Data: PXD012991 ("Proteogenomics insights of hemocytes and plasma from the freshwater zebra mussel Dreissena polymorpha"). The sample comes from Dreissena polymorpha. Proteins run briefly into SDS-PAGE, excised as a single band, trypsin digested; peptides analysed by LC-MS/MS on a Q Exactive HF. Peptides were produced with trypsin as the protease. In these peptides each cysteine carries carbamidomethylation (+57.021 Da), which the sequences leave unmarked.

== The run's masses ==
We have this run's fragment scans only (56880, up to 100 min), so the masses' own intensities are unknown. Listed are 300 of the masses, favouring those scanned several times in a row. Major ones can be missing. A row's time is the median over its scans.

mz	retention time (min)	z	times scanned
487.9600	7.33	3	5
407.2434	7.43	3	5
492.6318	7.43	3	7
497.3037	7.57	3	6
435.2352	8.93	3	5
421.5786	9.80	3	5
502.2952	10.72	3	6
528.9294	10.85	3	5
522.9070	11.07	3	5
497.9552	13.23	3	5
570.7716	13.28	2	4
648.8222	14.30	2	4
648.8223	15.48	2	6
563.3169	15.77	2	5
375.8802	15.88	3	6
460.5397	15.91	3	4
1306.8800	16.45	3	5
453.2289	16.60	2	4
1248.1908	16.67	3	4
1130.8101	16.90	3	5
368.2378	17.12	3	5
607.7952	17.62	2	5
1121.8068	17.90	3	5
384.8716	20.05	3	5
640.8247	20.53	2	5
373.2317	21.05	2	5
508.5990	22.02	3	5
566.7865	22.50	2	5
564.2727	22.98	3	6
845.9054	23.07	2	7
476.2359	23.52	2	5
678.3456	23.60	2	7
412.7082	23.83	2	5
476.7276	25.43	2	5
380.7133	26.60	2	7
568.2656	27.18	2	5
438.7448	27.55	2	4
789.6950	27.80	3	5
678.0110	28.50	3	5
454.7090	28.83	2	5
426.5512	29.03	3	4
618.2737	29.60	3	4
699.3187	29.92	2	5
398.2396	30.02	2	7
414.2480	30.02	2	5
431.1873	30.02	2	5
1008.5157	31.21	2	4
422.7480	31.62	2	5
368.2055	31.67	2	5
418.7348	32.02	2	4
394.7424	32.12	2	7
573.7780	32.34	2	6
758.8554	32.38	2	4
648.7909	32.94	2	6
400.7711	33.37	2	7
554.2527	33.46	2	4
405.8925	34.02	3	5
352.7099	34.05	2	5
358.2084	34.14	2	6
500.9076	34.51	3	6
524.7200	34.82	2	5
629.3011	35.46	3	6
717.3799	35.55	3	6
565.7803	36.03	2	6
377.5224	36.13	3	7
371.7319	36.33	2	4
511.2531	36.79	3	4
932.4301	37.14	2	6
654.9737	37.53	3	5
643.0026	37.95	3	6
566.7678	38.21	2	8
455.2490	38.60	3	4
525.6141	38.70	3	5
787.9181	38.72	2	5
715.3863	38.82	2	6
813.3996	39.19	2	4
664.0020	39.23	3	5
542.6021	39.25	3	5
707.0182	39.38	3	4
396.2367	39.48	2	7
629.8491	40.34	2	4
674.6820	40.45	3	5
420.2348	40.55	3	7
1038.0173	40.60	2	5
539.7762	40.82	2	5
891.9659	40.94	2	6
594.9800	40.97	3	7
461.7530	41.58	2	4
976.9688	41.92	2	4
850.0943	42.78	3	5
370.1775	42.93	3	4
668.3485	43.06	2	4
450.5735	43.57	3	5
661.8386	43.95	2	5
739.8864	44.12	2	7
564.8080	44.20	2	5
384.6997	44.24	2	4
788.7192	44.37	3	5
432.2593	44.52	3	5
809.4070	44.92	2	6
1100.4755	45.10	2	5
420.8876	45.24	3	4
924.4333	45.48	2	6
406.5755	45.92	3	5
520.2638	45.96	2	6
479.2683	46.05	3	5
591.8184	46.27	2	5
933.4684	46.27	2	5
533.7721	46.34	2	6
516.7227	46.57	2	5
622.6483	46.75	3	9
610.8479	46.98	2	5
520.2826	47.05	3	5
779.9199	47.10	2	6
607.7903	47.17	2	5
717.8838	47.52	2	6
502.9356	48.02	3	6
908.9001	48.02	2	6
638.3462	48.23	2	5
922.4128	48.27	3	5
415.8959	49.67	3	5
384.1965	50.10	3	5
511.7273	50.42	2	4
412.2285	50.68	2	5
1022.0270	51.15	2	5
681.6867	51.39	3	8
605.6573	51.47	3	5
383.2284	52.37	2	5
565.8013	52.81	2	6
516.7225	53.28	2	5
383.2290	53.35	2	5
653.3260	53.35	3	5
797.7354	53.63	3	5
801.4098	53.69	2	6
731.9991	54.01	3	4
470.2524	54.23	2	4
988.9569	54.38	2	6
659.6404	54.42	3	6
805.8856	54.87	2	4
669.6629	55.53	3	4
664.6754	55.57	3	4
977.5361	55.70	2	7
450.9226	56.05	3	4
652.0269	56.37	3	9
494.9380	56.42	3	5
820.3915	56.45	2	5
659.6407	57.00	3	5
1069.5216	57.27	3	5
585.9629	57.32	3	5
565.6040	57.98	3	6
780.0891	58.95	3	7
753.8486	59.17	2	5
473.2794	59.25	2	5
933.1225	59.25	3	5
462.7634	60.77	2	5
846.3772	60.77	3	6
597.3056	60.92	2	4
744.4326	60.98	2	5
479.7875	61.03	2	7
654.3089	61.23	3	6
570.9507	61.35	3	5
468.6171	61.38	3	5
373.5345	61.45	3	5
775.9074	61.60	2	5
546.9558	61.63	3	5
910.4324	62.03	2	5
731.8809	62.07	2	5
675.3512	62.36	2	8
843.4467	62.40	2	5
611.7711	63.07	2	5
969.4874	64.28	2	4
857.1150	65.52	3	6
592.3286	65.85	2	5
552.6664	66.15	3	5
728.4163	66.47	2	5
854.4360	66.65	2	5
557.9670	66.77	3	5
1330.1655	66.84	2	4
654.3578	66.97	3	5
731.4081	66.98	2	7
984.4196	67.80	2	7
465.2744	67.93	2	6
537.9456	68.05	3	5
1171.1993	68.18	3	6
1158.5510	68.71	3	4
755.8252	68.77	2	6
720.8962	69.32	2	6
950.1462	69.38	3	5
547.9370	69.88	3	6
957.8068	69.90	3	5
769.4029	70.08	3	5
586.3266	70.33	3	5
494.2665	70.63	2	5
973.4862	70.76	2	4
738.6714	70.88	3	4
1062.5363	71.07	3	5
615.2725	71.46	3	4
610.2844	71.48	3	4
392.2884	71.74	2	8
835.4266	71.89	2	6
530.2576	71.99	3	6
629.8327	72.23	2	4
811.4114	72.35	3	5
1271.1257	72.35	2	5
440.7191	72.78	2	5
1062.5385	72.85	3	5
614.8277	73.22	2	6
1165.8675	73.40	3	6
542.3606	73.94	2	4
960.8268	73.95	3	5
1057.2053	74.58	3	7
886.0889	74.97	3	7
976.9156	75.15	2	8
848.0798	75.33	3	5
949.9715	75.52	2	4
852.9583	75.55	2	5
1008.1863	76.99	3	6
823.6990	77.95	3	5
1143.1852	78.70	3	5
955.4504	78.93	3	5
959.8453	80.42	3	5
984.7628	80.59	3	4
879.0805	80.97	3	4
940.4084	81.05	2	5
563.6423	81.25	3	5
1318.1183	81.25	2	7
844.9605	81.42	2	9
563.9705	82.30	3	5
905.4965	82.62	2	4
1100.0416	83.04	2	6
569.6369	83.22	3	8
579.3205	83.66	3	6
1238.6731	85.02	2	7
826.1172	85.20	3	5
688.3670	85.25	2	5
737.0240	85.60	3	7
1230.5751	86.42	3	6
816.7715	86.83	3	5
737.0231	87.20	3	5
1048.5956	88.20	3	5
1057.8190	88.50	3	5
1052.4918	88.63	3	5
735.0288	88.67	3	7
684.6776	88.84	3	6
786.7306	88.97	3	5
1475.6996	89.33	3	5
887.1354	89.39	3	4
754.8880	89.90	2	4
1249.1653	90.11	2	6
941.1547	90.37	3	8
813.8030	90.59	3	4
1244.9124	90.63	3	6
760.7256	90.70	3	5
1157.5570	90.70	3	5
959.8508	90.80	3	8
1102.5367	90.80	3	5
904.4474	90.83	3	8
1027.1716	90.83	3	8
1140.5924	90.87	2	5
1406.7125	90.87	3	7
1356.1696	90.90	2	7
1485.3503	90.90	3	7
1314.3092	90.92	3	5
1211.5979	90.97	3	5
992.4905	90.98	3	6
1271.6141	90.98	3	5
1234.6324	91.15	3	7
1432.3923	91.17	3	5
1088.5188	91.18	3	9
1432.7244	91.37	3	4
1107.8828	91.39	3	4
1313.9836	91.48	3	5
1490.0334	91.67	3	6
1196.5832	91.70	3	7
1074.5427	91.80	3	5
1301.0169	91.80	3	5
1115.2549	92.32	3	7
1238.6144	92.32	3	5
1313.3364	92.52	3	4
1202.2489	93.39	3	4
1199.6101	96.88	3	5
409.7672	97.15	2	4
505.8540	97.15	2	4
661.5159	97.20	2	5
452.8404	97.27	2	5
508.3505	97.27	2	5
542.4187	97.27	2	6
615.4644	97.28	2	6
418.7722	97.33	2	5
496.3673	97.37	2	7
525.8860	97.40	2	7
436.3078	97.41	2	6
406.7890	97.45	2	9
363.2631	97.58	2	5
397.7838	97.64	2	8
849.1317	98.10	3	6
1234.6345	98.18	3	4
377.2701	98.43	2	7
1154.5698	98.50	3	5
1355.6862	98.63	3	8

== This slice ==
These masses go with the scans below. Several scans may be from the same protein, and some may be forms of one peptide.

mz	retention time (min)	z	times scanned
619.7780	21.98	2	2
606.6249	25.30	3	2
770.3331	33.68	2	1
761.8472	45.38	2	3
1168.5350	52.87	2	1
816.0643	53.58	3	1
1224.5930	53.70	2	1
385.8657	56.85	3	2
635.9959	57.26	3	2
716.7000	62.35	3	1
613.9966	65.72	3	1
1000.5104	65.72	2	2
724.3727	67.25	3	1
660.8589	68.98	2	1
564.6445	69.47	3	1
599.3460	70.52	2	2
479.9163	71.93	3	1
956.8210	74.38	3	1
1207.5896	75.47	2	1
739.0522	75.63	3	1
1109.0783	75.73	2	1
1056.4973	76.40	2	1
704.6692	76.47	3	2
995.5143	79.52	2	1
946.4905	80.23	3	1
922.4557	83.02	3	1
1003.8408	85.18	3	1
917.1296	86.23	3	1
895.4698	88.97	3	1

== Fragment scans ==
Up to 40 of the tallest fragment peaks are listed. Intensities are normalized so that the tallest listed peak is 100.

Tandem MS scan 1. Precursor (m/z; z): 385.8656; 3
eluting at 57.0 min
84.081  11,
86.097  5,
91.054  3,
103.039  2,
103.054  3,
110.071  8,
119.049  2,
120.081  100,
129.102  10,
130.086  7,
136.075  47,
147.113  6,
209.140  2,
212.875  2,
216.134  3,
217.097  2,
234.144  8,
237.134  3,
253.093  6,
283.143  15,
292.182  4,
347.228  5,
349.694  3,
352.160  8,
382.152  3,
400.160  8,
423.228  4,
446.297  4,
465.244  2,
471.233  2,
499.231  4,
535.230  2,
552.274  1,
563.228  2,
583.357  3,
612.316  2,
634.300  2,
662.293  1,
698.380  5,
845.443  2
Best hit: FYFDHVLSK
Confidence in the match: 0.99
From: Calcium/calmodulin-dependent protein kinase II association-domain domain-containing protein (DPMN_037043, A0A9D4MBW7)
Identified fragments: 84.081 imm(K-NH3); 86.097 imm(L/I); 110.071 imm(H); 120.081 imm(F); 129.102 y1-H2O+; 130.086 y1-NH3+; 136.075 imm(Y); 147.113 y1+; 209.140 int. HV-CO; 216.134 y2-H2O+; 234.144 y2+; 237.134 int. HV; 253.093 int. DH; 283.143 a2+; 292.182 y5++; 347.228 y3+; 349.694 y6++; 352.160 int. DHV; 400.160 int. FDH; 423.228 y7++; 446.297 y4+; 465.244 int. DHVL; 499.231 int. FDHV; 563.228 int. YFDH; 583.357 y5+; 698.380 y6+; 845.443 y7+

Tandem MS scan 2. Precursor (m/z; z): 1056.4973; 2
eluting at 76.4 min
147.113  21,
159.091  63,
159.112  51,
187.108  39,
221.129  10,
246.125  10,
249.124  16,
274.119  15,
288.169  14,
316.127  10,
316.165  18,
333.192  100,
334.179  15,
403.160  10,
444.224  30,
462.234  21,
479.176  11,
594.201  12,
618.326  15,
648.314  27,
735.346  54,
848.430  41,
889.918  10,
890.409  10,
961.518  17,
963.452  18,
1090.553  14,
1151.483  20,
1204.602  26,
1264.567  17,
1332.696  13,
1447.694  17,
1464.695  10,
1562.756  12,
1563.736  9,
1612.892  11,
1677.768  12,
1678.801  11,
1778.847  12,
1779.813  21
Best hit: SVFTDDDKNEILSWEWK
Confidence in the match: 0.99
From: Rho GDP-dissociation inhibitor (DPMN_025019, A0A9D4LPZ7)
Identified fragments: 147.113 y1+; 159.091 imm(W); 159.112 a2+; 187.108 b2+; 221.129 int. FT-CO; 246.125 int. SW-CO; 249.124 int. FT; 274.119 int. SW; 316.127 int. WE; 316.165 b3-H2O+; 333.192 y2+; 334.179 b3+; 403.160 int. SWE; 444.224 y3-H2O+; 462.234 y3+; 479.176 int. FTDD; 648.314 y4+; 735.346 y5+; 848.430 y6+; 889.918 y14++; 890.409 b15++; 961.518 y7+; 963.452 y15++; 1090.553 y8+; 1151.483 b10+; 1204.602 y9+; 1264.567 b11+; 1332.696 y10+; 1464.695 b13+; 1562.756 y12+; 1677.768 y13+; 1778.847 y14+; 1779.813 b15+

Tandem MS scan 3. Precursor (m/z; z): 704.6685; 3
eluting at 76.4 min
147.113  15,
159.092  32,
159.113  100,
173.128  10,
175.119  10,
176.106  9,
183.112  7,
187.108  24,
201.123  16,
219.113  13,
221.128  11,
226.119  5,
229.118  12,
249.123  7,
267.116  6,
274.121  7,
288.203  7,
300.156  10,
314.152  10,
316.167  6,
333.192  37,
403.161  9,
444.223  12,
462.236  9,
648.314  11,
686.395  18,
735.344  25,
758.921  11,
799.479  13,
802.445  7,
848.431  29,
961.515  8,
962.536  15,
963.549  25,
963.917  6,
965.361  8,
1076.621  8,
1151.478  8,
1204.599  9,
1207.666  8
Same neutral mass as scan 2, at another charge and at about the same time. Recurring here: scan 2's y1+, y2+, y3+, y4+, y5+, y6+, y7+ and y9+.
Best hit: SVFTDDDKNEILSWEWK
Confidence in the match: 0.99
From: Rho GDP-dissociation inhibitor (DPMN_025019, A0A9D4LPZ7)
Identified fragments: 147.113 y1+; 159.092 imm(W); 159.113 a2+; 173.128 int. LS-CO; 183.112 int. LS-H2O; 187.108 b2+; 201.123 int. LS; 221.128 int. FT-CO; 249.123 int. FT; 274.121 int. SW; 316.167 b3-H2O+; 333.192 y2+; 403.161 int. SWE; 444.223 y3-H2O+; 462.236 y3+; 648.314 y4+; 735.344 y5+; 848.431 y6+; 961.515 y7+; 1151.478 b10+; 1204.599 y9+

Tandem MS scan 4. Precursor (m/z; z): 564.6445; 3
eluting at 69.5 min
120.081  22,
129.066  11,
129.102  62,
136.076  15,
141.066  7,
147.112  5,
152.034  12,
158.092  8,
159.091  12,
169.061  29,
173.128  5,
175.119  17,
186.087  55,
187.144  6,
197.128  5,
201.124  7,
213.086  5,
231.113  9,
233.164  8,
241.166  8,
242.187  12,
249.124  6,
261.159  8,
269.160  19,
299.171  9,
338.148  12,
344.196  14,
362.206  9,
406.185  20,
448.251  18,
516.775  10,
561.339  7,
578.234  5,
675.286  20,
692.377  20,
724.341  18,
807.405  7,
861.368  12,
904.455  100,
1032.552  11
Best hit: GQLFTLKPDMLSVSR
Confidence in the match: 0.99
From: glycine--tRNA ligase (DPMN_058679, A0A9D4C2M6)
Identified fragments: 120.081 imm(F); 158.092 a2+; 169.061 b2-NH3+; 173.128 int. LS-CO; 175.119 y1+; 186.087 b2+; 201.124 int. LS; 213.086 int. PD; 231.113 int. FT-H2O; 233.164 int. LF-CO; 242.187 int. LK; 249.124 int. FT; 261.159 int. LF; 299.171 b3+; 344.196 y3-NH3+; 362.206 int. LFT; 448.251 y4+; 516.775 y9++; 561.339 y5+; 692.377 y6+; 807.405 y7+; 904.455 y8+; 1032.552 y9+

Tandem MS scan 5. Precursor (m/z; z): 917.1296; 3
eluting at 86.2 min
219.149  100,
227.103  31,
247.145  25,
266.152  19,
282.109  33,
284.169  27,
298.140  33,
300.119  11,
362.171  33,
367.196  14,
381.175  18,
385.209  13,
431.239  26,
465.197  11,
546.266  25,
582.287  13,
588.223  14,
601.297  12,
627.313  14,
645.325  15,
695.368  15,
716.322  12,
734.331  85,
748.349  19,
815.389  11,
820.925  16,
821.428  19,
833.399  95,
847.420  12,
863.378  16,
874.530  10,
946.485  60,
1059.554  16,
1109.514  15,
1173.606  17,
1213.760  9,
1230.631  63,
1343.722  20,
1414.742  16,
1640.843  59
Best hit: FVDPSVTSFEPEALGNLIVGMDFHK
Confidence in the match: 0.90
From: Calcium/calmodulin-dependent protein kinase II association-domain domain-containing protein (DPMN_037043, A0A9D4MBW7)
Identified fragments: 219.149 a2+; 227.103 int. EP; 247.145 b2+; 282.109 int. DPS-H2O; 284.169 y2+; 298.140 int. PEA; 300.119 int. DPS; 362.171 b3+; 385.209 int. PSVT; 431.239 y3+; 465.197 int. TSFE; 546.266 b5+; 582.287 int. PEALGN; 627.313 b6-H2O+; 645.325 b6+; 716.322 y6-H2O+; 734.331 y6+; 815.389 b8-H2O+; 820.925 y15++; 821.428 y15++ isotope; 833.399 b8+; 946.485 y8+; 1059.554 y9+; 1109.514 b10+; 1173.606 y10+; 1230.631 y11+; 1343.722 y12+; 1414.742 y13+; 1640.843 y15+

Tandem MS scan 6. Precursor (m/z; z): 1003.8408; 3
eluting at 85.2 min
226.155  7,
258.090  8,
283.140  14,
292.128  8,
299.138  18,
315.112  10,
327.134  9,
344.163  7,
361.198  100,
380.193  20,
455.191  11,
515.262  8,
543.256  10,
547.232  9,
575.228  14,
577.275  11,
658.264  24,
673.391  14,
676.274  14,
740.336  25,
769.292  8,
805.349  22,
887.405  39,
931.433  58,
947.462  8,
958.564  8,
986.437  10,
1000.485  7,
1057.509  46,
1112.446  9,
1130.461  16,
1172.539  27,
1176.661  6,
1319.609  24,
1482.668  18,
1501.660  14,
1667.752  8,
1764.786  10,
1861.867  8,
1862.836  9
Best hit: SPVTGNDISDPIDFNLM(+15.99)FATAIGPTGTLK via the M+1 peak
Confidence in the match: 0.55
From: glycine--tRNA ligase (DPMN_058679, A0A9D4C2M6), if the peptide is right
Identified fragments: 673.391 y7+; 958.564 y10+; 986.437 b10+; 1176.661 y12+

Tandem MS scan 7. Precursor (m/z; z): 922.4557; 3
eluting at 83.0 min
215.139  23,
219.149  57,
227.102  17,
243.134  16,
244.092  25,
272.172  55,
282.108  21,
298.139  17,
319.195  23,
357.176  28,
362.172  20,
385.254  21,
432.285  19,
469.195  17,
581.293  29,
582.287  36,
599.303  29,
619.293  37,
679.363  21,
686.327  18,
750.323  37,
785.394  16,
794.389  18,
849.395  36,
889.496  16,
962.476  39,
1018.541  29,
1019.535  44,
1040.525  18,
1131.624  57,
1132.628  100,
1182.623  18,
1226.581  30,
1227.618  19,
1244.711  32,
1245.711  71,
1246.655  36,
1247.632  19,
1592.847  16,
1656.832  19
Against scan 5, the neutral mass is about 15.98 Da heavier. The peaks in common include that scan's b3+. Shifted by that mass: scan 5's y6+ to 750.323, y8+ to 962.476, y15+ to 1656.832.
Best hit: FVDPSVTSFEPEALGNLIVGM(+15.99)DFHK
Confidence in the match: 0.60
From: Calcium/calmodulin-dependent protein kinase II association-domain domain-containing protein (DPMN_037043, A0A9D4MBW7), if the peptide is right
Identified fragments: 219.149 a2+; 362.172 b3+; 686.327 y6-CH4SO+; 750.323 y6+; 785.394 y7-CH4SO+; 849.395 y7+; 962.476 y8+; 1182.623 y11-CH4SO+; 1592.847 y15-CH4SO+; 1656.832 y15+
Probable second peptide in the scan: ELENLILENTELLATK, charge 2, m/z 922.01; its peaks: 243.134 b2+; 319.195 y3+; 432.285 y4+; 599.303 b5+; 889.496 y8+; 1018.541 y9+; 1131.624 y10+; 1244.711 y11+

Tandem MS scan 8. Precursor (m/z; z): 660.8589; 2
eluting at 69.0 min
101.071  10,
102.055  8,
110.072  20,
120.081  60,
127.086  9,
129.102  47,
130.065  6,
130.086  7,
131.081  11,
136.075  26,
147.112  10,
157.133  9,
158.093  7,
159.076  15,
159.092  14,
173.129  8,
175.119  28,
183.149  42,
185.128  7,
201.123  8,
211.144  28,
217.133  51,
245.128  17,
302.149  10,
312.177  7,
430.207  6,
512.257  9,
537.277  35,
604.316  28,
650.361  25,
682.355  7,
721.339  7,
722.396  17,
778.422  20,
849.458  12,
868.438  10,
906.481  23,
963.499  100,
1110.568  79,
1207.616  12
Best hit: LPFGGAQIGSAFR
Confidence in the match: 0.99
From: glycine--tRNA ligase (DPMN_058679, A0A9D4C2M6)
Identified fragments: 101.071 imm(Q); 120.081 imm(F); 131.081 int. SA-CO; 158.093 y1-NH3+; 159.076 int. SA; 175.119 y1+; 183.149 a2+; 211.144 b2+; 217.133 int. PF-CO; 245.128 int. PF; 302.149 int. PFG; 430.207 int. PFGGA; 537.277 y5+; 604.316 y12++; 650.361 y6+; 778.422 y7+; 849.458 y8+; 906.481 y9+; 963.499 y10+; 1110.568 y11+; 1207.616 y12+

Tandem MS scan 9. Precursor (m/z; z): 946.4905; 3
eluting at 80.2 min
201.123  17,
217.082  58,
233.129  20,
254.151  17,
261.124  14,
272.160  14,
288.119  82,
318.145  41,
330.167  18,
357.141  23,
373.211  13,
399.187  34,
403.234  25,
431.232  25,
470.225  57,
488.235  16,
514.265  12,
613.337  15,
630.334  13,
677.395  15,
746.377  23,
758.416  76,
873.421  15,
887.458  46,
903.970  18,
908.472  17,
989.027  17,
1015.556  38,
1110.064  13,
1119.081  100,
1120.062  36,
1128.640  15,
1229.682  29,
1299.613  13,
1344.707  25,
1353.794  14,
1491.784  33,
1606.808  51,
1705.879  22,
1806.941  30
Best hit: TDAISIPYGITVDFDTLKEPNSATLR
Confidence in the match: 0.98
From: glycine--tRNA ligase (DPMN_058679, A0A9D4C2M6)
Identified fragments: 201.123 int. IS; 217.082 b2+; 233.129 int. PY-CO; 254.151 int. AIS-H2O; 261.124 int. PY; 272.160 int. AIS; 288.119 b3+; 318.145 int. PYG; 330.167 int. DTL; 373.211 int. SATL; 431.232 int. IPYG; 470.225 b5-H2O+; 488.235 b5+; 758.416 y7+; 887.458 y8+; 903.970 y16++; 989.027 y18++; 1015.556 y9+; 1110.064 y20-H2O++; 1119.081 y20++; 1128.640 y10+; 1229.682 y11+; 1344.707 y12+; 1491.784 y13+; 1606.808 y14+; 1705.879 y15+; 1806.941 y16+

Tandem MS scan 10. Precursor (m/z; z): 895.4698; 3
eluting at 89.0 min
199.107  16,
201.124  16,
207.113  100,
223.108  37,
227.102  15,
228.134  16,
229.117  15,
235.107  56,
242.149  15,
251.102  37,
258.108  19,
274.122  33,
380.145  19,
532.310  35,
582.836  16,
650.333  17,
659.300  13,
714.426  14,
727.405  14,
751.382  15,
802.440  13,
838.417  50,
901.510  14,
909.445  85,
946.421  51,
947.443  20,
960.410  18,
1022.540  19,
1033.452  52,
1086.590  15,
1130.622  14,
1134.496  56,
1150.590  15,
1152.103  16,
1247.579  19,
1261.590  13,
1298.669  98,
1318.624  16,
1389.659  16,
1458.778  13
Best hit: QEVIKLTEQLIAAITSGDYEAYTK
Confidence in the match: 0.90
From: Calcium/calmodulin-dependent protein kinase II association-domain domain-containing protein (DPMN_037043, A0A9D4MBW7)
Identified fragments: 258.108 b2+; 582.836 b10-H2O++; 946.421 y8+; 1033.452 y9+; 1134.496 y10+; 1247.579 y11+; 1318.624 y12+; 1389.659 y13+

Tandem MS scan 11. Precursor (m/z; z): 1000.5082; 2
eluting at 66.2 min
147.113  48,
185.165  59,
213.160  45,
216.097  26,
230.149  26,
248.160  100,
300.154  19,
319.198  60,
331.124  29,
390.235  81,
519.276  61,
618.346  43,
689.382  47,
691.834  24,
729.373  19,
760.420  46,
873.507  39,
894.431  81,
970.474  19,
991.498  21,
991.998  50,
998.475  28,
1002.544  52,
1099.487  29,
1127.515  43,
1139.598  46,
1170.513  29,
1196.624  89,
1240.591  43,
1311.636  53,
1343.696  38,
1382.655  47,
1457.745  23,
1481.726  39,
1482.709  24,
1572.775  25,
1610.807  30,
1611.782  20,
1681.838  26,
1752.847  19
Best hit: LVSQDNFGHELAAVEAATK
Confidence in the match: 0.99
From: Uncharacterized protein (DPMN_099624, A0A9D4R7U4)
Identified fragments: 147.113 y1+; 185.165 a2+; 213.160 b2+; 216.097 int. SQ; 230.149 y2-H2O+; 248.160 y2+; 300.154 int. AVE; 319.198 y3+; 331.124 int. SQD; 390.235 y4+; 519.276 y5+; 618.346 y6+; 689.382 y7+; 691.834 b13++; 729.373 y14++; 760.420 y8+; 873.507 y9+; 894.431 y17++; 970.474 a9+; 991.498 precursor-H2O++; 991.998 precursor-NH3++; 998.475 b9+; 1002.544 y10+; 1127.515 b10+; 1139.598 y11+; 1196.624 y12+; 1240.591 b11+; 1311.636 b12+; 1343.696 y13+; 1382.655 b13+; 1457.745 y14+; 1481.726 b14+; 1572.775 y15+; 1610.807 b15+; 1681.838 b16+; 1752.847 b17+

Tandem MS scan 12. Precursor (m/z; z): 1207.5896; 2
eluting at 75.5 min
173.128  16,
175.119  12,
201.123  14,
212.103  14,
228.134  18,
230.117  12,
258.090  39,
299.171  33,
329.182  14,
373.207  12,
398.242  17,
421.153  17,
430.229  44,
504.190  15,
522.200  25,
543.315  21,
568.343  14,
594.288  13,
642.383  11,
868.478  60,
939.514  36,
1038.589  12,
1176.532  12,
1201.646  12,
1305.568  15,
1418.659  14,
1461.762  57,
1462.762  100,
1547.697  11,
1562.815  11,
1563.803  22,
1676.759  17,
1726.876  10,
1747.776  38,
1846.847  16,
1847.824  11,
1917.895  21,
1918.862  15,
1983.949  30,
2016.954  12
Best hit: VQAVVAVAEELETEQYHDIDR
Confidence in the match: 0.90
From: Uncharacterized protein (DPMN_099624, A0A9D4R7U4)
Identified fragments: 175.119 y1+; 228.134 b2+; 299.171 b3+; 398.242 b4+; 568.343 b6+; 1176.532 y9+; 1305.568 y10+; 1418.659 y11+; 1547.697 y12+; 1676.759 y13+; 1747.776 y14+; 1846.847 y15+; 1917.895 y16+; 2016.954 y17+
Probable second peptide in the scan: SLQTPCYTPYYVAPEVLGPEK, charge 2, m/z 1206.59; its peaks: 201.123 b2+; 329.182 b3+; 373.207 y3+; 430.229 b4+; 543.315 y5+; 642.383 y6+; 868.478 y8+; 939.514 y9+; 1038.589 y10+; 1201.646 y11+; 1461.762 y13+; 1562.815 y14+

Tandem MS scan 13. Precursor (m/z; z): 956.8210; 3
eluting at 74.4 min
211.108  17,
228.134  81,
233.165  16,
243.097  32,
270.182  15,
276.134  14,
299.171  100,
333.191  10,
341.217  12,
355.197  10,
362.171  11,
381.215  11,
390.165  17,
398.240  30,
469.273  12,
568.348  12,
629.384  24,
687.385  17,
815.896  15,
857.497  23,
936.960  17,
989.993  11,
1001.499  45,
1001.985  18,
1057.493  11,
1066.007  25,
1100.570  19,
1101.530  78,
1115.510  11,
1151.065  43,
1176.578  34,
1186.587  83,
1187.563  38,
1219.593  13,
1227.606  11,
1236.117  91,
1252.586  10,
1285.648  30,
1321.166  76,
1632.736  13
Compared with scan 12, this peptide measures about 454.28 Da heavier. The peaks in common include scan 12's b2+, b3+, b4+ and b6+. Moved by the same mass: scan 12's y1+ to 629.384 (y5+ here).
Best hit: VQAVVAVAEELETEQYHDIDRINAR
Confidence in the match: 0.99
From: Uncharacterized protein (DPMN_099624, A0A9D4R7U4)
Identified fragments: 211.108 b2-NH3+; 228.134 b2+; 270.182 int. AVV; 299.171 b3+; 341.217 int. AVVA; 381.215 b4-NH3+; 398.240 b4+; 568.348 b6+; 629.384 y5+; 815.896 y13++; 857.497 y7+; 936.960 y15++; 1001.499 y16++; 1057.493 y17-NH3++; 1066.007 y17++; 1101.530 y18++; 1151.065 y19++; 1186.587 y20++; 1227.606 y21-NH3++; 1236.117 y21++; 1285.648 y22++; 1321.166 y23++

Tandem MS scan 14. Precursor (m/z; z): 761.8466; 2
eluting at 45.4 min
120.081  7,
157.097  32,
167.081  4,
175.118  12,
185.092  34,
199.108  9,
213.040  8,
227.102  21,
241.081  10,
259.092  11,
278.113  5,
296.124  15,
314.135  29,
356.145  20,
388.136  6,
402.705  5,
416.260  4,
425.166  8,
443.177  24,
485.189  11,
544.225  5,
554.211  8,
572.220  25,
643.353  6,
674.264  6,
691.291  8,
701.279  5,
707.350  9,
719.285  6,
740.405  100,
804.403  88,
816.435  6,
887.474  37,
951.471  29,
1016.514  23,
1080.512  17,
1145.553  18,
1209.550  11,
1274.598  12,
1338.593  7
Best hit: SPEEEFPSGM(+15.99)LQR
Confidence in the match: 0.99
From: Rho GDP-dissociation inhibitor (DPMN_025019, A0A9D4LPZ7)
Identified fragments: 120.081 imm(F); 157.097 a2+; 167.081 b2-H2O+; 175.118 y1+; 185.092 b2+; 199.108 int. PE-CO; 227.102 int. PE; 241.081 int. EE-H2O; 259.092 int. EE; 296.124 b3-H2O+; 314.135 b3+; 356.145 int. PEE; 388.136 int. EEE; 402.705 y7++; 416.260 y3+; 425.166 b4-H2O+; 443.177 b4+; 485.189 int. PEEE; 544.225 a5+; 554.211 b5-H2O+; 572.220 b5+; 643.353 y6-CH4SO+; 691.291 a6+; 701.279 b6-H2O+; 707.350 y6+; 719.285 b6+; 740.405 y7-CH4SO+; 804.403 y7+; 887.474 y8-CH4SO+; 951.471 y8+; 1016.514 y9-CH4SO+; 1080.512 y9+; 1145.553 y10-CH4SO+; 1209.550 y10+; 1274.598 y11-CH4SO+; 1338.593 y11+

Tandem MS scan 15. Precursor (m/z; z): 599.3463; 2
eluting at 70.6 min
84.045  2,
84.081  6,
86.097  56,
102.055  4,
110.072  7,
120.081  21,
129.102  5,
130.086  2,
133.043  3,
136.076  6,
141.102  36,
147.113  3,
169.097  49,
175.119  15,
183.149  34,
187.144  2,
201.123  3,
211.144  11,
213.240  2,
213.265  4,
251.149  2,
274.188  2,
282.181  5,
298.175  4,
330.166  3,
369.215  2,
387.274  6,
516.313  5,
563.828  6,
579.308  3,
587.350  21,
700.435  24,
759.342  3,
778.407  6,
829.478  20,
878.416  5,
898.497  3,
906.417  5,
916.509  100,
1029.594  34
Best hit: APISELAEIVR
Confidence in the match: 0.99
From: glycine--tRNA ligase (DPMN_058679, A0A9D4C2M6)
Identified fragments: 84.045 imm(E-H2O); 86.097 imm(L/I); 102.055 imm(E); 141.102 a2+; 169.097 b2+; 175.119 y1+; 183.149 int. PI-CO; 201.123 int. IS; 211.144 int. PI; 274.188 y2+; 282.181 b3+; 298.175 int. PIS; 330.166 int. ISE; 369.215 b4+; 387.274 y3+; 516.313 y4+; 563.828 y10++; 587.350 y5+; 700.435 y6+; 829.478 y7+; 898.497 y8-H2O+; 916.509 y8+; 1029.594 y9+

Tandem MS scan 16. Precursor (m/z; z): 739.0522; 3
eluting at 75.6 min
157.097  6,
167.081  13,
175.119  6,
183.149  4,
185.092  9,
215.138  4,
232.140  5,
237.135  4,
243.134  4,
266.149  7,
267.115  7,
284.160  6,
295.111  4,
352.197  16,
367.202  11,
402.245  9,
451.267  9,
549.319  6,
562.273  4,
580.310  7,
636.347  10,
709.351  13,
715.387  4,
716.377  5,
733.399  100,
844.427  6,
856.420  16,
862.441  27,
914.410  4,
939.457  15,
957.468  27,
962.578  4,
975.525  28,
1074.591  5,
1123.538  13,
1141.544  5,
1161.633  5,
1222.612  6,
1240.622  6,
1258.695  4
Best hit: TIHVEEFTPSVIEPSFGIGR
Confidence in the match: 0.99
From: glycine--tRNA ligase (DPMN_058679, A0A9D4C2M6)
Identified fragments: 157.097 int. PS-CO; 167.081 int. PS-H2O; 175.119 y1+; 185.092 int. PS; 215.138 b2+; 232.140 y2+; 237.135 int. HV; 243.134 int. IE; 266.149 int. PSV-H2O; 284.160 int. PSV; 352.197 b3+; 367.202 y7++; 402.245 y4+; 451.267 b4+; 549.319 y5+; 562.273 b10-H2O++; 580.310 b5+; 636.347 y6+; 709.351 b6+; 715.387 y7-H2O+; 716.377 y7-NH3+; 733.399 y7+; 844.427 y8-H2O+; 856.420 b7+; 862.441 y8+; 939.457 b8-H2O+; 957.468 b8+; 975.525 y9+; 1074.591 y10+; 1123.538 b10-H2O+; 1141.544 b10+; 1161.633 y11+; 1222.612 b11-H2O+; 1240.622 b11+

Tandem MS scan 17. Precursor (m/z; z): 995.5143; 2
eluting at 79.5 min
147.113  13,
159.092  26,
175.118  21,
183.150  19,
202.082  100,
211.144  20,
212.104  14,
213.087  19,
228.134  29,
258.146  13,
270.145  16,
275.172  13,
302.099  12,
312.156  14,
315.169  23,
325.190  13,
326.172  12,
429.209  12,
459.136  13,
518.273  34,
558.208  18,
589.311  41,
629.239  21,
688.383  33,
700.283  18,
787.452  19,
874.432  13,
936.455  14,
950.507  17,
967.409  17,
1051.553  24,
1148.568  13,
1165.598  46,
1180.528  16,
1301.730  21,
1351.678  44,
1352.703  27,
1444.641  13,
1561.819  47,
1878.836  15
Best hit: SNINPLWNTYVVAGWQK
Confidence in the match: 0.99
From: Proteasome subunit beta (DPMN_066479, A0A9D3YU37)
Identified fragments: 147.113 y1+; 159.092 imm(W); 183.150 int. PL-CO; 202.082 b2+; 211.144 int. PL; 212.104 int. NP; 228.134 int. NI; 258.146 y2-NH3+; 275.172 y2+; 315.169 b3+; 325.190 int. INP; 429.209 b4+; 518.273 y4+; 589.311 y5+; 688.383 y6+; 787.452 y7+; 950.507 y8+; 1051.553 y9+; 1148.568 y10-NH3+; 1165.598 y10+; 1351.678 y11+; 1561.819 y13+

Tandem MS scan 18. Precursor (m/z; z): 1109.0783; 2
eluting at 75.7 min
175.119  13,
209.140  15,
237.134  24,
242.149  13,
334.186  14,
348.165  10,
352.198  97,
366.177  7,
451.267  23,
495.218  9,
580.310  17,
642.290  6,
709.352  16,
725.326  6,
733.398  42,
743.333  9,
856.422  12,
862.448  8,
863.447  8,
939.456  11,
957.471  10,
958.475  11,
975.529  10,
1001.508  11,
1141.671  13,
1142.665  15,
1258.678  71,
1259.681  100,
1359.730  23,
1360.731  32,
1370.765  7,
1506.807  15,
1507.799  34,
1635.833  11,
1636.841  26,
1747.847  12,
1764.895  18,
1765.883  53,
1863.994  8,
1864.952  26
Best hit: TIHVEEFTPSVIEPSFGIGR via the M+2 peak
Confidence in the match: 0.99
From: glycine--tRNA ligase (DPMN_058679, A0A9D4C2M6)
Identified fragments: 175.119 y1+; 209.140 int. HV-CO; 237.134 int. HV; 334.186 b3-H2O+; 348.165 int. HVE-H2O; 352.198 b3+; 366.177 int. HVE; 451.267 b4+; 495.218 int. HVEE; 580.310 b5+; 709.352 b6+; 733.398 y7+; 856.422 b7+; 862.448 y8+; 863.447 y8+ isotope; 939.456 b8-H2O+; 957.471 b8+; 958.475 b8+ isotope; 975.529 y9+; 1258.678 y12+; 1259.681 y12+ isotope; 1359.730 y13+; 1360.731 y13+ isotope; 1506.807 y14+; 1507.799 y14+ isotope; 1635.833 y15+; 1636.841 y15+ isotope; 1747.847 y16-NH3+; 1764.895 y16+; 1765.883 y16+ isotope

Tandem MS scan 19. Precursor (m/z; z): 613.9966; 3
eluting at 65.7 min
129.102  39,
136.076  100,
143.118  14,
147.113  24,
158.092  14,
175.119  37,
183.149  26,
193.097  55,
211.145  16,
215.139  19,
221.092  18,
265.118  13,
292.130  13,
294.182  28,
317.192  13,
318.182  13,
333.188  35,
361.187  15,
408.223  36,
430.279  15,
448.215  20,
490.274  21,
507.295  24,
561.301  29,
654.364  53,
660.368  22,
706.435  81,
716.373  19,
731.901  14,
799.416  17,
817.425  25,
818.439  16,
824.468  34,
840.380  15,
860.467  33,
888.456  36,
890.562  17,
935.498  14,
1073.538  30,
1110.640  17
Best hit: GYLRPETAQGIFVNFK
Confidence in the match: 0.99
From: glycine--tRNA ligase (DPMN_058679, A0A9D4C2M6)
Identified fragments: 129.102 y1-H2O+; 136.076 imm(Y); 147.113 y1+; 193.097 a2+; 221.092 b2+; 294.182 y2+; 318.182 int. GIF; 361.187 int. FVN; 408.223 y3+; 490.274 b4+; 507.295 y4+; 654.364 y5+; 716.373 b6+; 799.416 b7-H2O+; 817.425 b7+; 824.468 y7+; 860.467 a8+; 888.456 b8+; 935.498 y8-NH3+; 1073.538 b10+

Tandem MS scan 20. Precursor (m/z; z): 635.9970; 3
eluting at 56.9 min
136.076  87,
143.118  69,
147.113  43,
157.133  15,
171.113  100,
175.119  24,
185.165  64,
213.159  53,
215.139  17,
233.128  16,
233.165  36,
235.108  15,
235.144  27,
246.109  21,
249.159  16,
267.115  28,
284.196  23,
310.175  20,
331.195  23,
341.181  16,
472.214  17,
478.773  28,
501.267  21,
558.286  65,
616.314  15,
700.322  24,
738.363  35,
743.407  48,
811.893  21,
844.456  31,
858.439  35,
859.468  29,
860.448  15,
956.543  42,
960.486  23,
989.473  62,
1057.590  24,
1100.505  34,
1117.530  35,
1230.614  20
Best hit: VALFSGTLQMDGKGPQEK
Confidence in the match: 0.99
From: glycine--tRNA ligase (DPMN_058679, A0A9D4C2M6)
Identified fragments: 143.118 a2+; 147.113 y1+; 171.113 b2+; 215.139 int. TL; 235.108 int. FS; 246.109 int. SGT; 284.196 b3+; 501.267 y4+; 558.286 y5+; 738.363 y14++; 743.407 y7+; 811.893 y15++; 858.439 y8+; 989.473 y9+; 1100.505 y10-NH3+; 1117.530 y10+; 1230.614 y11+

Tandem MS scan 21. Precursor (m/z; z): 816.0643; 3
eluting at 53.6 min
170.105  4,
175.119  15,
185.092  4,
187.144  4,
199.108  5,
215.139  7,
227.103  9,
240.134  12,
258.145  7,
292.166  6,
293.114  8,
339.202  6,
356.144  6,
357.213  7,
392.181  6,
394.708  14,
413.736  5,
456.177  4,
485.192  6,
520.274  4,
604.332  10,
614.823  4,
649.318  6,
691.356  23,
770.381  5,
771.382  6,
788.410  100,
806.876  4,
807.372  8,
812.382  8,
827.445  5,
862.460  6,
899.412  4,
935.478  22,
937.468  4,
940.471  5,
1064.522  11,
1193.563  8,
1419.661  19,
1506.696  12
Best hit: KEVYEYKSPEEEFPSGMLQR
Confidence in the match: 0.90
From: Rho GDP-dissociation inhibitor (DPMN_025019, A0A9D4LPZ7)
Identified fragments: 170.105 b3-H2O++; 175.119 y1+; 185.092 int. SP; 199.108 int. PE-CO; 227.103 int. PE; 240.134 b2-H2O+; 258.145 b2+; 292.166 int. YK; 293.114 int. YE; 339.202 b3-H2O+; 356.144 int. PEE; 357.213 b3+; 392.181 int. EVY; 394.708 y7++; 456.177 int. YEY; 485.192 int. PEEE; 520.274 b4+; 649.318 b5+; 691.356 y6+; 771.382 y7-NH3+; 788.410 y7+; 812.382 b6+; 935.478 y8+; 940.471 b7+; 1064.522 y9+; 1193.563 y10+; 1419.661 y12+; 1506.696 y13+

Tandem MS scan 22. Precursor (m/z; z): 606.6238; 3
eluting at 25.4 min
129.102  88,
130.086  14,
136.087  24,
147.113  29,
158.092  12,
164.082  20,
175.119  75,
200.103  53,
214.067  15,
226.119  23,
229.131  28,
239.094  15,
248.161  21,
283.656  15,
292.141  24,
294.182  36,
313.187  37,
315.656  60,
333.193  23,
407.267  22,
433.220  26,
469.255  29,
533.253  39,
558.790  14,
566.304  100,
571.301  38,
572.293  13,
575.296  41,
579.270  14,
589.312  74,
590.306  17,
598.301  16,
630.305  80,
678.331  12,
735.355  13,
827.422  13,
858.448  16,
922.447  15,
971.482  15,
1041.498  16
Best hit: AKAEQPQSSGGFPGGM(+15.99)PR
Confidence in the match: 0.60
From: STI1 domain-containing protein (DPMN_115484, A0A9D4QSI4), if the peptide is right
Identified fragments: 158.092 y1-NH3+; 175.119 y1+; 283.656 y6-CH4SO++; 315.656 y6++; 469.255 y5-CH4SO+; 533.253 y5+; 566.304 y6-CH4SO+; 630.305 y6+; 827.422 y9-CH4SO+; 1041.498 b11+

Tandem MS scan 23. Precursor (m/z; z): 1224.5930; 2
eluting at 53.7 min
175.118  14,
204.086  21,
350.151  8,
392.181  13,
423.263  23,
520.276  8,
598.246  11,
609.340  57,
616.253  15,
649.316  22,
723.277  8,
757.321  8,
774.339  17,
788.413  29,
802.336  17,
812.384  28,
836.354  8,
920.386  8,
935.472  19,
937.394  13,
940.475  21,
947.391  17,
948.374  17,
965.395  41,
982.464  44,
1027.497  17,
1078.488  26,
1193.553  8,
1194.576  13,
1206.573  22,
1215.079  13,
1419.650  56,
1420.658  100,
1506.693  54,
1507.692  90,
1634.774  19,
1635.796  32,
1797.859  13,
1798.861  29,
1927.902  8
Best hit: KEVYEYKSPEEEFPSGMLQR via the M+2 peak
Confidence in the match: 0.90
From: Rho GDP-dissociation inhibitor (DPMN_025019, A0A9D4LPZ7)
Identified fragments: 175.118 y1+; 392.181 int. EVY; 520.276 b4+; 649.316 b5+; 788.413 y7+; 812.384 b6+; 935.472 y8+; 940.475 b7+; 1027.497 b8+; 1193.553 y10+; 1215.079 precursor-NH3++; 1419.650 y12+; 1420.658 y12+ isotope; 1506.693 y13+; 1507.692 y13+ isotope; 1634.774 y14+; 1797.859 y15+; 1798.861 y15+ isotope

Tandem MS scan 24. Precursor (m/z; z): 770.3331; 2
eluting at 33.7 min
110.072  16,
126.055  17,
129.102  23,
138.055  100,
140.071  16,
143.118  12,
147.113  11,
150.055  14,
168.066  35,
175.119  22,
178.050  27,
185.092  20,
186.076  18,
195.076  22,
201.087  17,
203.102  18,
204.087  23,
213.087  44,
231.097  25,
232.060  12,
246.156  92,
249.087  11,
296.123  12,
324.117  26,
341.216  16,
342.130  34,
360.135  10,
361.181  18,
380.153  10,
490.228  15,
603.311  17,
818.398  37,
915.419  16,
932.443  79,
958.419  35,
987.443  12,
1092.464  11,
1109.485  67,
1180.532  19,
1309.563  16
Best hit: ESTDSSNTIEDDVK
Confidence in the match: 0.35
Also possible: ETSDSSNTIEDDVK, 0.20
Two adjacent residues could be the other way round.
From: Calcium/calmodulin-dependent protein kinase II association-domain domain-containing protein (DPMN_037043, A0A9D4MBW7), if the peptide is right
Identified fragments for the first candidate: 129.102 y1-H2O+; 147.113 y1+

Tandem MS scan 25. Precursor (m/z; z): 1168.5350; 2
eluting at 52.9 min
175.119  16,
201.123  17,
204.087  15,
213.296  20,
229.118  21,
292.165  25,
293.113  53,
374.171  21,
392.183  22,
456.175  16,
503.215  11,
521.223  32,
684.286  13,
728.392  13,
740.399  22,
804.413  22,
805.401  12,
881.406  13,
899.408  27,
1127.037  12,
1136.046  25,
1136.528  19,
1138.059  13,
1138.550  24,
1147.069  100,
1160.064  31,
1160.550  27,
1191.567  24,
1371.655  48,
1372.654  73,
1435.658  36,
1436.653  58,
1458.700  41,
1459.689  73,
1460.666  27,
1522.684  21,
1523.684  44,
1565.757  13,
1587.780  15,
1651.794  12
Best hit: EVYEYKSPEEEFPSGM(+15.99)LQR via the M+2 peak
Confidence in the match: 0.90
From: Rho GDP-dissociation inhibitor (DPMN_025019, A0A9D4LPZ7)
Identified fragments: 175.119 y1+; 201.123 a2+; 229.118 b2+; 374.171 b3-H2O+; 392.183 b3+; 456.175 int. YEY; 503.215 b4-H2O+; 521.223 b4+; 684.286 b5+; 804.413 y7+; 881.406 b7-H2O+; 899.408 b7+; 1371.655 y12-CH4SO+; 1372.654 y12-CH4SO+ isotope; 1435.658 y12+; 1436.653 y12+ isotope; 1522.684 y13+; 1523.684 y13+ isotope

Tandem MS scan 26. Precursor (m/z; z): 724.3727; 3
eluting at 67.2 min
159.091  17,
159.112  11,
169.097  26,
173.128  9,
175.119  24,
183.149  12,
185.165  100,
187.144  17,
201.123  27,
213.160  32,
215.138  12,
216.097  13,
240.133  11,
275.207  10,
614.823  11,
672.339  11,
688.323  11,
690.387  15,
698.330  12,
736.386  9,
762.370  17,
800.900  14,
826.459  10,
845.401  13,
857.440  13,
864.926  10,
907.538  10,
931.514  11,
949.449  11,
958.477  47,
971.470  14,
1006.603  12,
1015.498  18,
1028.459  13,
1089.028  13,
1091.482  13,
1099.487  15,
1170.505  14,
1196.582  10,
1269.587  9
Best hit: not identified

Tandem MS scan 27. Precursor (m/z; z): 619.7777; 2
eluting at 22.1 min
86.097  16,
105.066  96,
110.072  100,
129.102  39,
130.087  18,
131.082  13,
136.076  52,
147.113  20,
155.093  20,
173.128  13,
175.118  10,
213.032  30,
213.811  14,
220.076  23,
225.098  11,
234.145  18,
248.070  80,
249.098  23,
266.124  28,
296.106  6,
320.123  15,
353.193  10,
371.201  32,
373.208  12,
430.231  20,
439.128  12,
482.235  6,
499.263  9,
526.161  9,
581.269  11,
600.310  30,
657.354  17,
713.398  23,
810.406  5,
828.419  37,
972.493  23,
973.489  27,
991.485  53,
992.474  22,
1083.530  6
Best hit: SCYDLTQHSK
Confidence in the match: 0.99
From: glycine--tRNA ligase (DPMN_058679, A0A9D4C2M6)
Identified fragments: 86.097 imm(L/I); 110.072 imm(H); 129.102 y1-H2O+; 130.087 y1-NH3+; 136.076 imm(Y); 147.113 y1+; 220.076 a2+; 225.098 int. HS; 234.145 y2+; 248.070 b2+; 266.124 int. QH; 353.193 y3-H2O+; 371.201 y3+; 439.128 int. CYD; 482.235 y4-NH3+; 499.263 y4+; 526.161 b4+; 600.310 y5+; 713.398 y6+; 810.406 y7-H2O+; 828.419 y7+; 991.485 y8+

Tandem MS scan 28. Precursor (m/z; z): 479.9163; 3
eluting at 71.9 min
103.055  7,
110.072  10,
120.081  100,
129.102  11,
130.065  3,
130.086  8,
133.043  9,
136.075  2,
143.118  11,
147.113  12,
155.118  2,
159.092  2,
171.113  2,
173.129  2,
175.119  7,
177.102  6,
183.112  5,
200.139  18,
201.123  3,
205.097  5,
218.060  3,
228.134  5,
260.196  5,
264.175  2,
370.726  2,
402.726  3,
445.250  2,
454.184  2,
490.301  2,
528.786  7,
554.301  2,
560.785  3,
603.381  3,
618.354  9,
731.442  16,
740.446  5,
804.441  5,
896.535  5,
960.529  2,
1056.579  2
Best hit: FGLCGVHLM(+15.99)FLK
Confidence in the match: 0.99
From: Uncharacterized protein (DPMN_129771, A0A9D4H3B7)
Identified fragments: 110.072 imm(H); 120.081 imm(F); 129.102 y1-H2O+; 130.086 y1-NH3+; 133.043 imm(C(cam)); 143.118 int. GL-CO; 147.113 y1+; 171.113 int. GL; 177.102 a2+; 205.097 b2+; 218.060 int. CG; 260.196 y2+; 370.726 y6-CH4SO++; 402.726 y6++; 454.184 int. CGVH; 490.301 y4-CH4SO+; 528.786 y9-CH4SO++; 554.301 y4+; 560.785 y9++; 603.381 y5-CH4SO+; 740.446 y6-CH4SO+; 804.441 y6+; 896.535 y8-CH4SO+; 960.529 y8+

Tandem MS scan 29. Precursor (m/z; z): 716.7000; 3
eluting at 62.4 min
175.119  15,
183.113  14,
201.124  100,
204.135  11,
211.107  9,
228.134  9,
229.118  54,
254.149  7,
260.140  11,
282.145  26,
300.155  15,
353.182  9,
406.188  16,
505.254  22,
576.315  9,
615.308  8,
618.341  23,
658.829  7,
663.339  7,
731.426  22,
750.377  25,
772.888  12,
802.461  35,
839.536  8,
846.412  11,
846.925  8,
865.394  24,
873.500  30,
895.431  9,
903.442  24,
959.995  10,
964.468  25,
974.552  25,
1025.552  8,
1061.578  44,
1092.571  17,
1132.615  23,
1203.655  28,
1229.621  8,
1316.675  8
Best hit: DLLNFDISHKVDSSSGSIGR via the M+1 peak
Confidence in the match: 0.99
From: glycine--tRNA ligase (DPMN_058679, A0A9D4C2M6)
Identified fragments: 175.119 y1+; 201.124 a2+; 211.107 b2-H2O+; 228.134 int. LN; 229.118 b2+; 576.315 y6+; 615.308 y12++; 658.829 y13++; 663.339 y7+; 750.377 y8+; 772.888 y15++; 846.412 y16++; 865.394 y9+; 903.442 y17++; 959.995 y18++; 964.468 y10+; 1092.571 y11+; 1229.621 y12+; 1316.675 y13+

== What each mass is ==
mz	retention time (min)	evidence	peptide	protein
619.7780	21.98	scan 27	SCYDLTQHSK	glycine--tRNA ligase (A0A9D4C2M6)
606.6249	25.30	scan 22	AKAEQPQSSGGFPGGM(+15.99)PR (uncertain)	STI1 domain-containing protein (A0A9D4QSI4), if the peptide is right
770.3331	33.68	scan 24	ESTDSSNTIEDDVK (only a guess)	Calcium/calmodulin-dependent protein kinase II association-domain domain-containing protein (A0A9D4MBW7), if the peptide is right
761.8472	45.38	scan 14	SPEEEFPSGM(+15.99)LQR	Rho GDP-dissociation inhibitor (A0A9D4LPZ7)
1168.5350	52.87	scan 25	EVYEYKSPEEEFPSGM(+15.99)LQR via the M+2 peak	Rho GDP-dissociation inhibitor (A0A9D4LPZ7)
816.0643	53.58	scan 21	KEVYEYKSPEEEFPSGMLQR	Rho GDP-dissociation inhibitor (A0A9D4LPZ7)
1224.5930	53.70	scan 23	KEVYEYKSPEEEFPSGMLQR via the M+2 peak	Rho GDP-dissociation inhibitor (A0A9D4LPZ7)
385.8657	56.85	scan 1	FYFDHVLSK	Calcium/calmodulin-dependent protein kinase II association-domain domain-containing protein (A0A9D4MBW7)
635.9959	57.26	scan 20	VALFSGTLQMDGKGPQEK	glycine--tRNA ligase (A0A9D4C2M6)
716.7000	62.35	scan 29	DLLNFDISHKVDSSSGSIGR via the M+1 peak	glycine--tRNA ligase (A0A9D4C2M6)
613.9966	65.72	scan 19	GYLRPETAQGIFVNFK	glycine--tRNA ligase (A0A9D4C2M6)
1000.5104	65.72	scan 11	LVSQDNFGHELAAVEAATK	Uncharacterized protein (A0A9D4R7U4)
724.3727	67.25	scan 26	unknown	-
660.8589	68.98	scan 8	LPFGGAQIGSAFR	glycine--tRNA ligase (A0A9D4C2M6)
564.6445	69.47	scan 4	GQLFTLKPDMLSVSR	glycine--tRNA ligase (A0A9D4C2M6)
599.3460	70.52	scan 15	APISELAEIVR	glycine--tRNA ligase (A0A9D4C2M6)
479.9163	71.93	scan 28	FGLCGVHLM(+15.99)FLK	Uncharacterized protein (A0A9D4H3B7)
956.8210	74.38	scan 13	VQAVVAVAEELETEQYHDIDRINAR	Uncharacterized protein (A0A9D4R7U4)
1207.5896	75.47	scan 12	VQAVVAVAEELETEQYHDIDR	Uncharacterized protein (A0A9D4R7U4)
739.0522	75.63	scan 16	TIHVEEFTPSVIEPSFGIGR	glycine--tRNA ligase (A0A9D4C2M6)
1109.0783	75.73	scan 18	TIHVEEFTPSVIEPSFGIGR via the M+2 peak	glycine--tRNA ligase (A0A9D4C2M6)
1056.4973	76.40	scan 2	SVFTDDDKNEILSWEWK	Rho GDP-dissociation inhibitor (A0A9D4LPZ7)
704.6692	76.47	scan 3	SVFTDDDKNEILSWEWK	Rho GDP-dissociation inhibitor (A0A9D4LPZ7)
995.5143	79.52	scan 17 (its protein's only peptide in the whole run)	SNINPLWNTYVVAGWQK	Proteasome subunit beta (A0A9D3YU37) (rests on one peptide)
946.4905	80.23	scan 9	TDAISIPYGITVDFDTLKEPNSATLR	glycine--tRNA ligase (A0A9D4C2M6)
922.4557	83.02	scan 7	FVDPSVTSFEPEALGNLIVGM(+15.99)DFHK (uncertain)	Calcium/calmodulin-dependent protein kinase II association-domain domain-containing protein (A0A9D4MBW7), if the peptide is right
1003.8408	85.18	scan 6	SPVTGNDISDPIDFNLM(+15.99)FATAIGPTGTLK via the M+1 peak (uncertain)	glycine--tRNA ligase (A0A9D4C2M6), if the peptide is right
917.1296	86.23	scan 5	FVDPSVTSFEPEALGNLIVGMDFHK	Calcium/calmodulin-dependent protein kinase II association-domain domain-containing protein (A0A9D4MBW7)
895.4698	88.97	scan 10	QEVIKLTEQLIAAITSGDYEAYTK	Calcium/calmodulin-dependent protein kinase II association-domain domain-containing protein (A0A9D4MBW7)

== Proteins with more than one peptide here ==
- Scans 1, 5 and 10: 3 peptides of Calcium/calmodulin-dependent protein kinase II association-domain domain-containing protein (DPMN_037043, A0A9D4MBW7). These scans cover residues 104-161 of its 234 residues. Scans 7 and 24 may belong here too.
- Scans 2, 3, 14, 21, 23 and 25: 4 peptides of Rho GDP-dissociation inhibitor (DPMN_025019, A0A9D4LPZ7). These scans cover residues 9-28 and 35-51 of its 60 residues.
- Scans 4, 8, 9, 15, 16, 18, 19, 20, 27 and 29: 9 peptides of glycine--tRNA ligase (DPMN_058679, A0A9D4C2M6). These scans cover residues 104-119, 129-141, 184-201, 276-285, 370-384, 388-407, 461-480, 485-510 and 520-530 of its 556 residues. Scan 6 may belong here too.
- Scans 11, 12 and 13: 3 peptides of Uncharacterized protein (DPMN_099624, A0A9D4R7U4). These scans cover residues 12-30 and 46-70 of its 70 residues.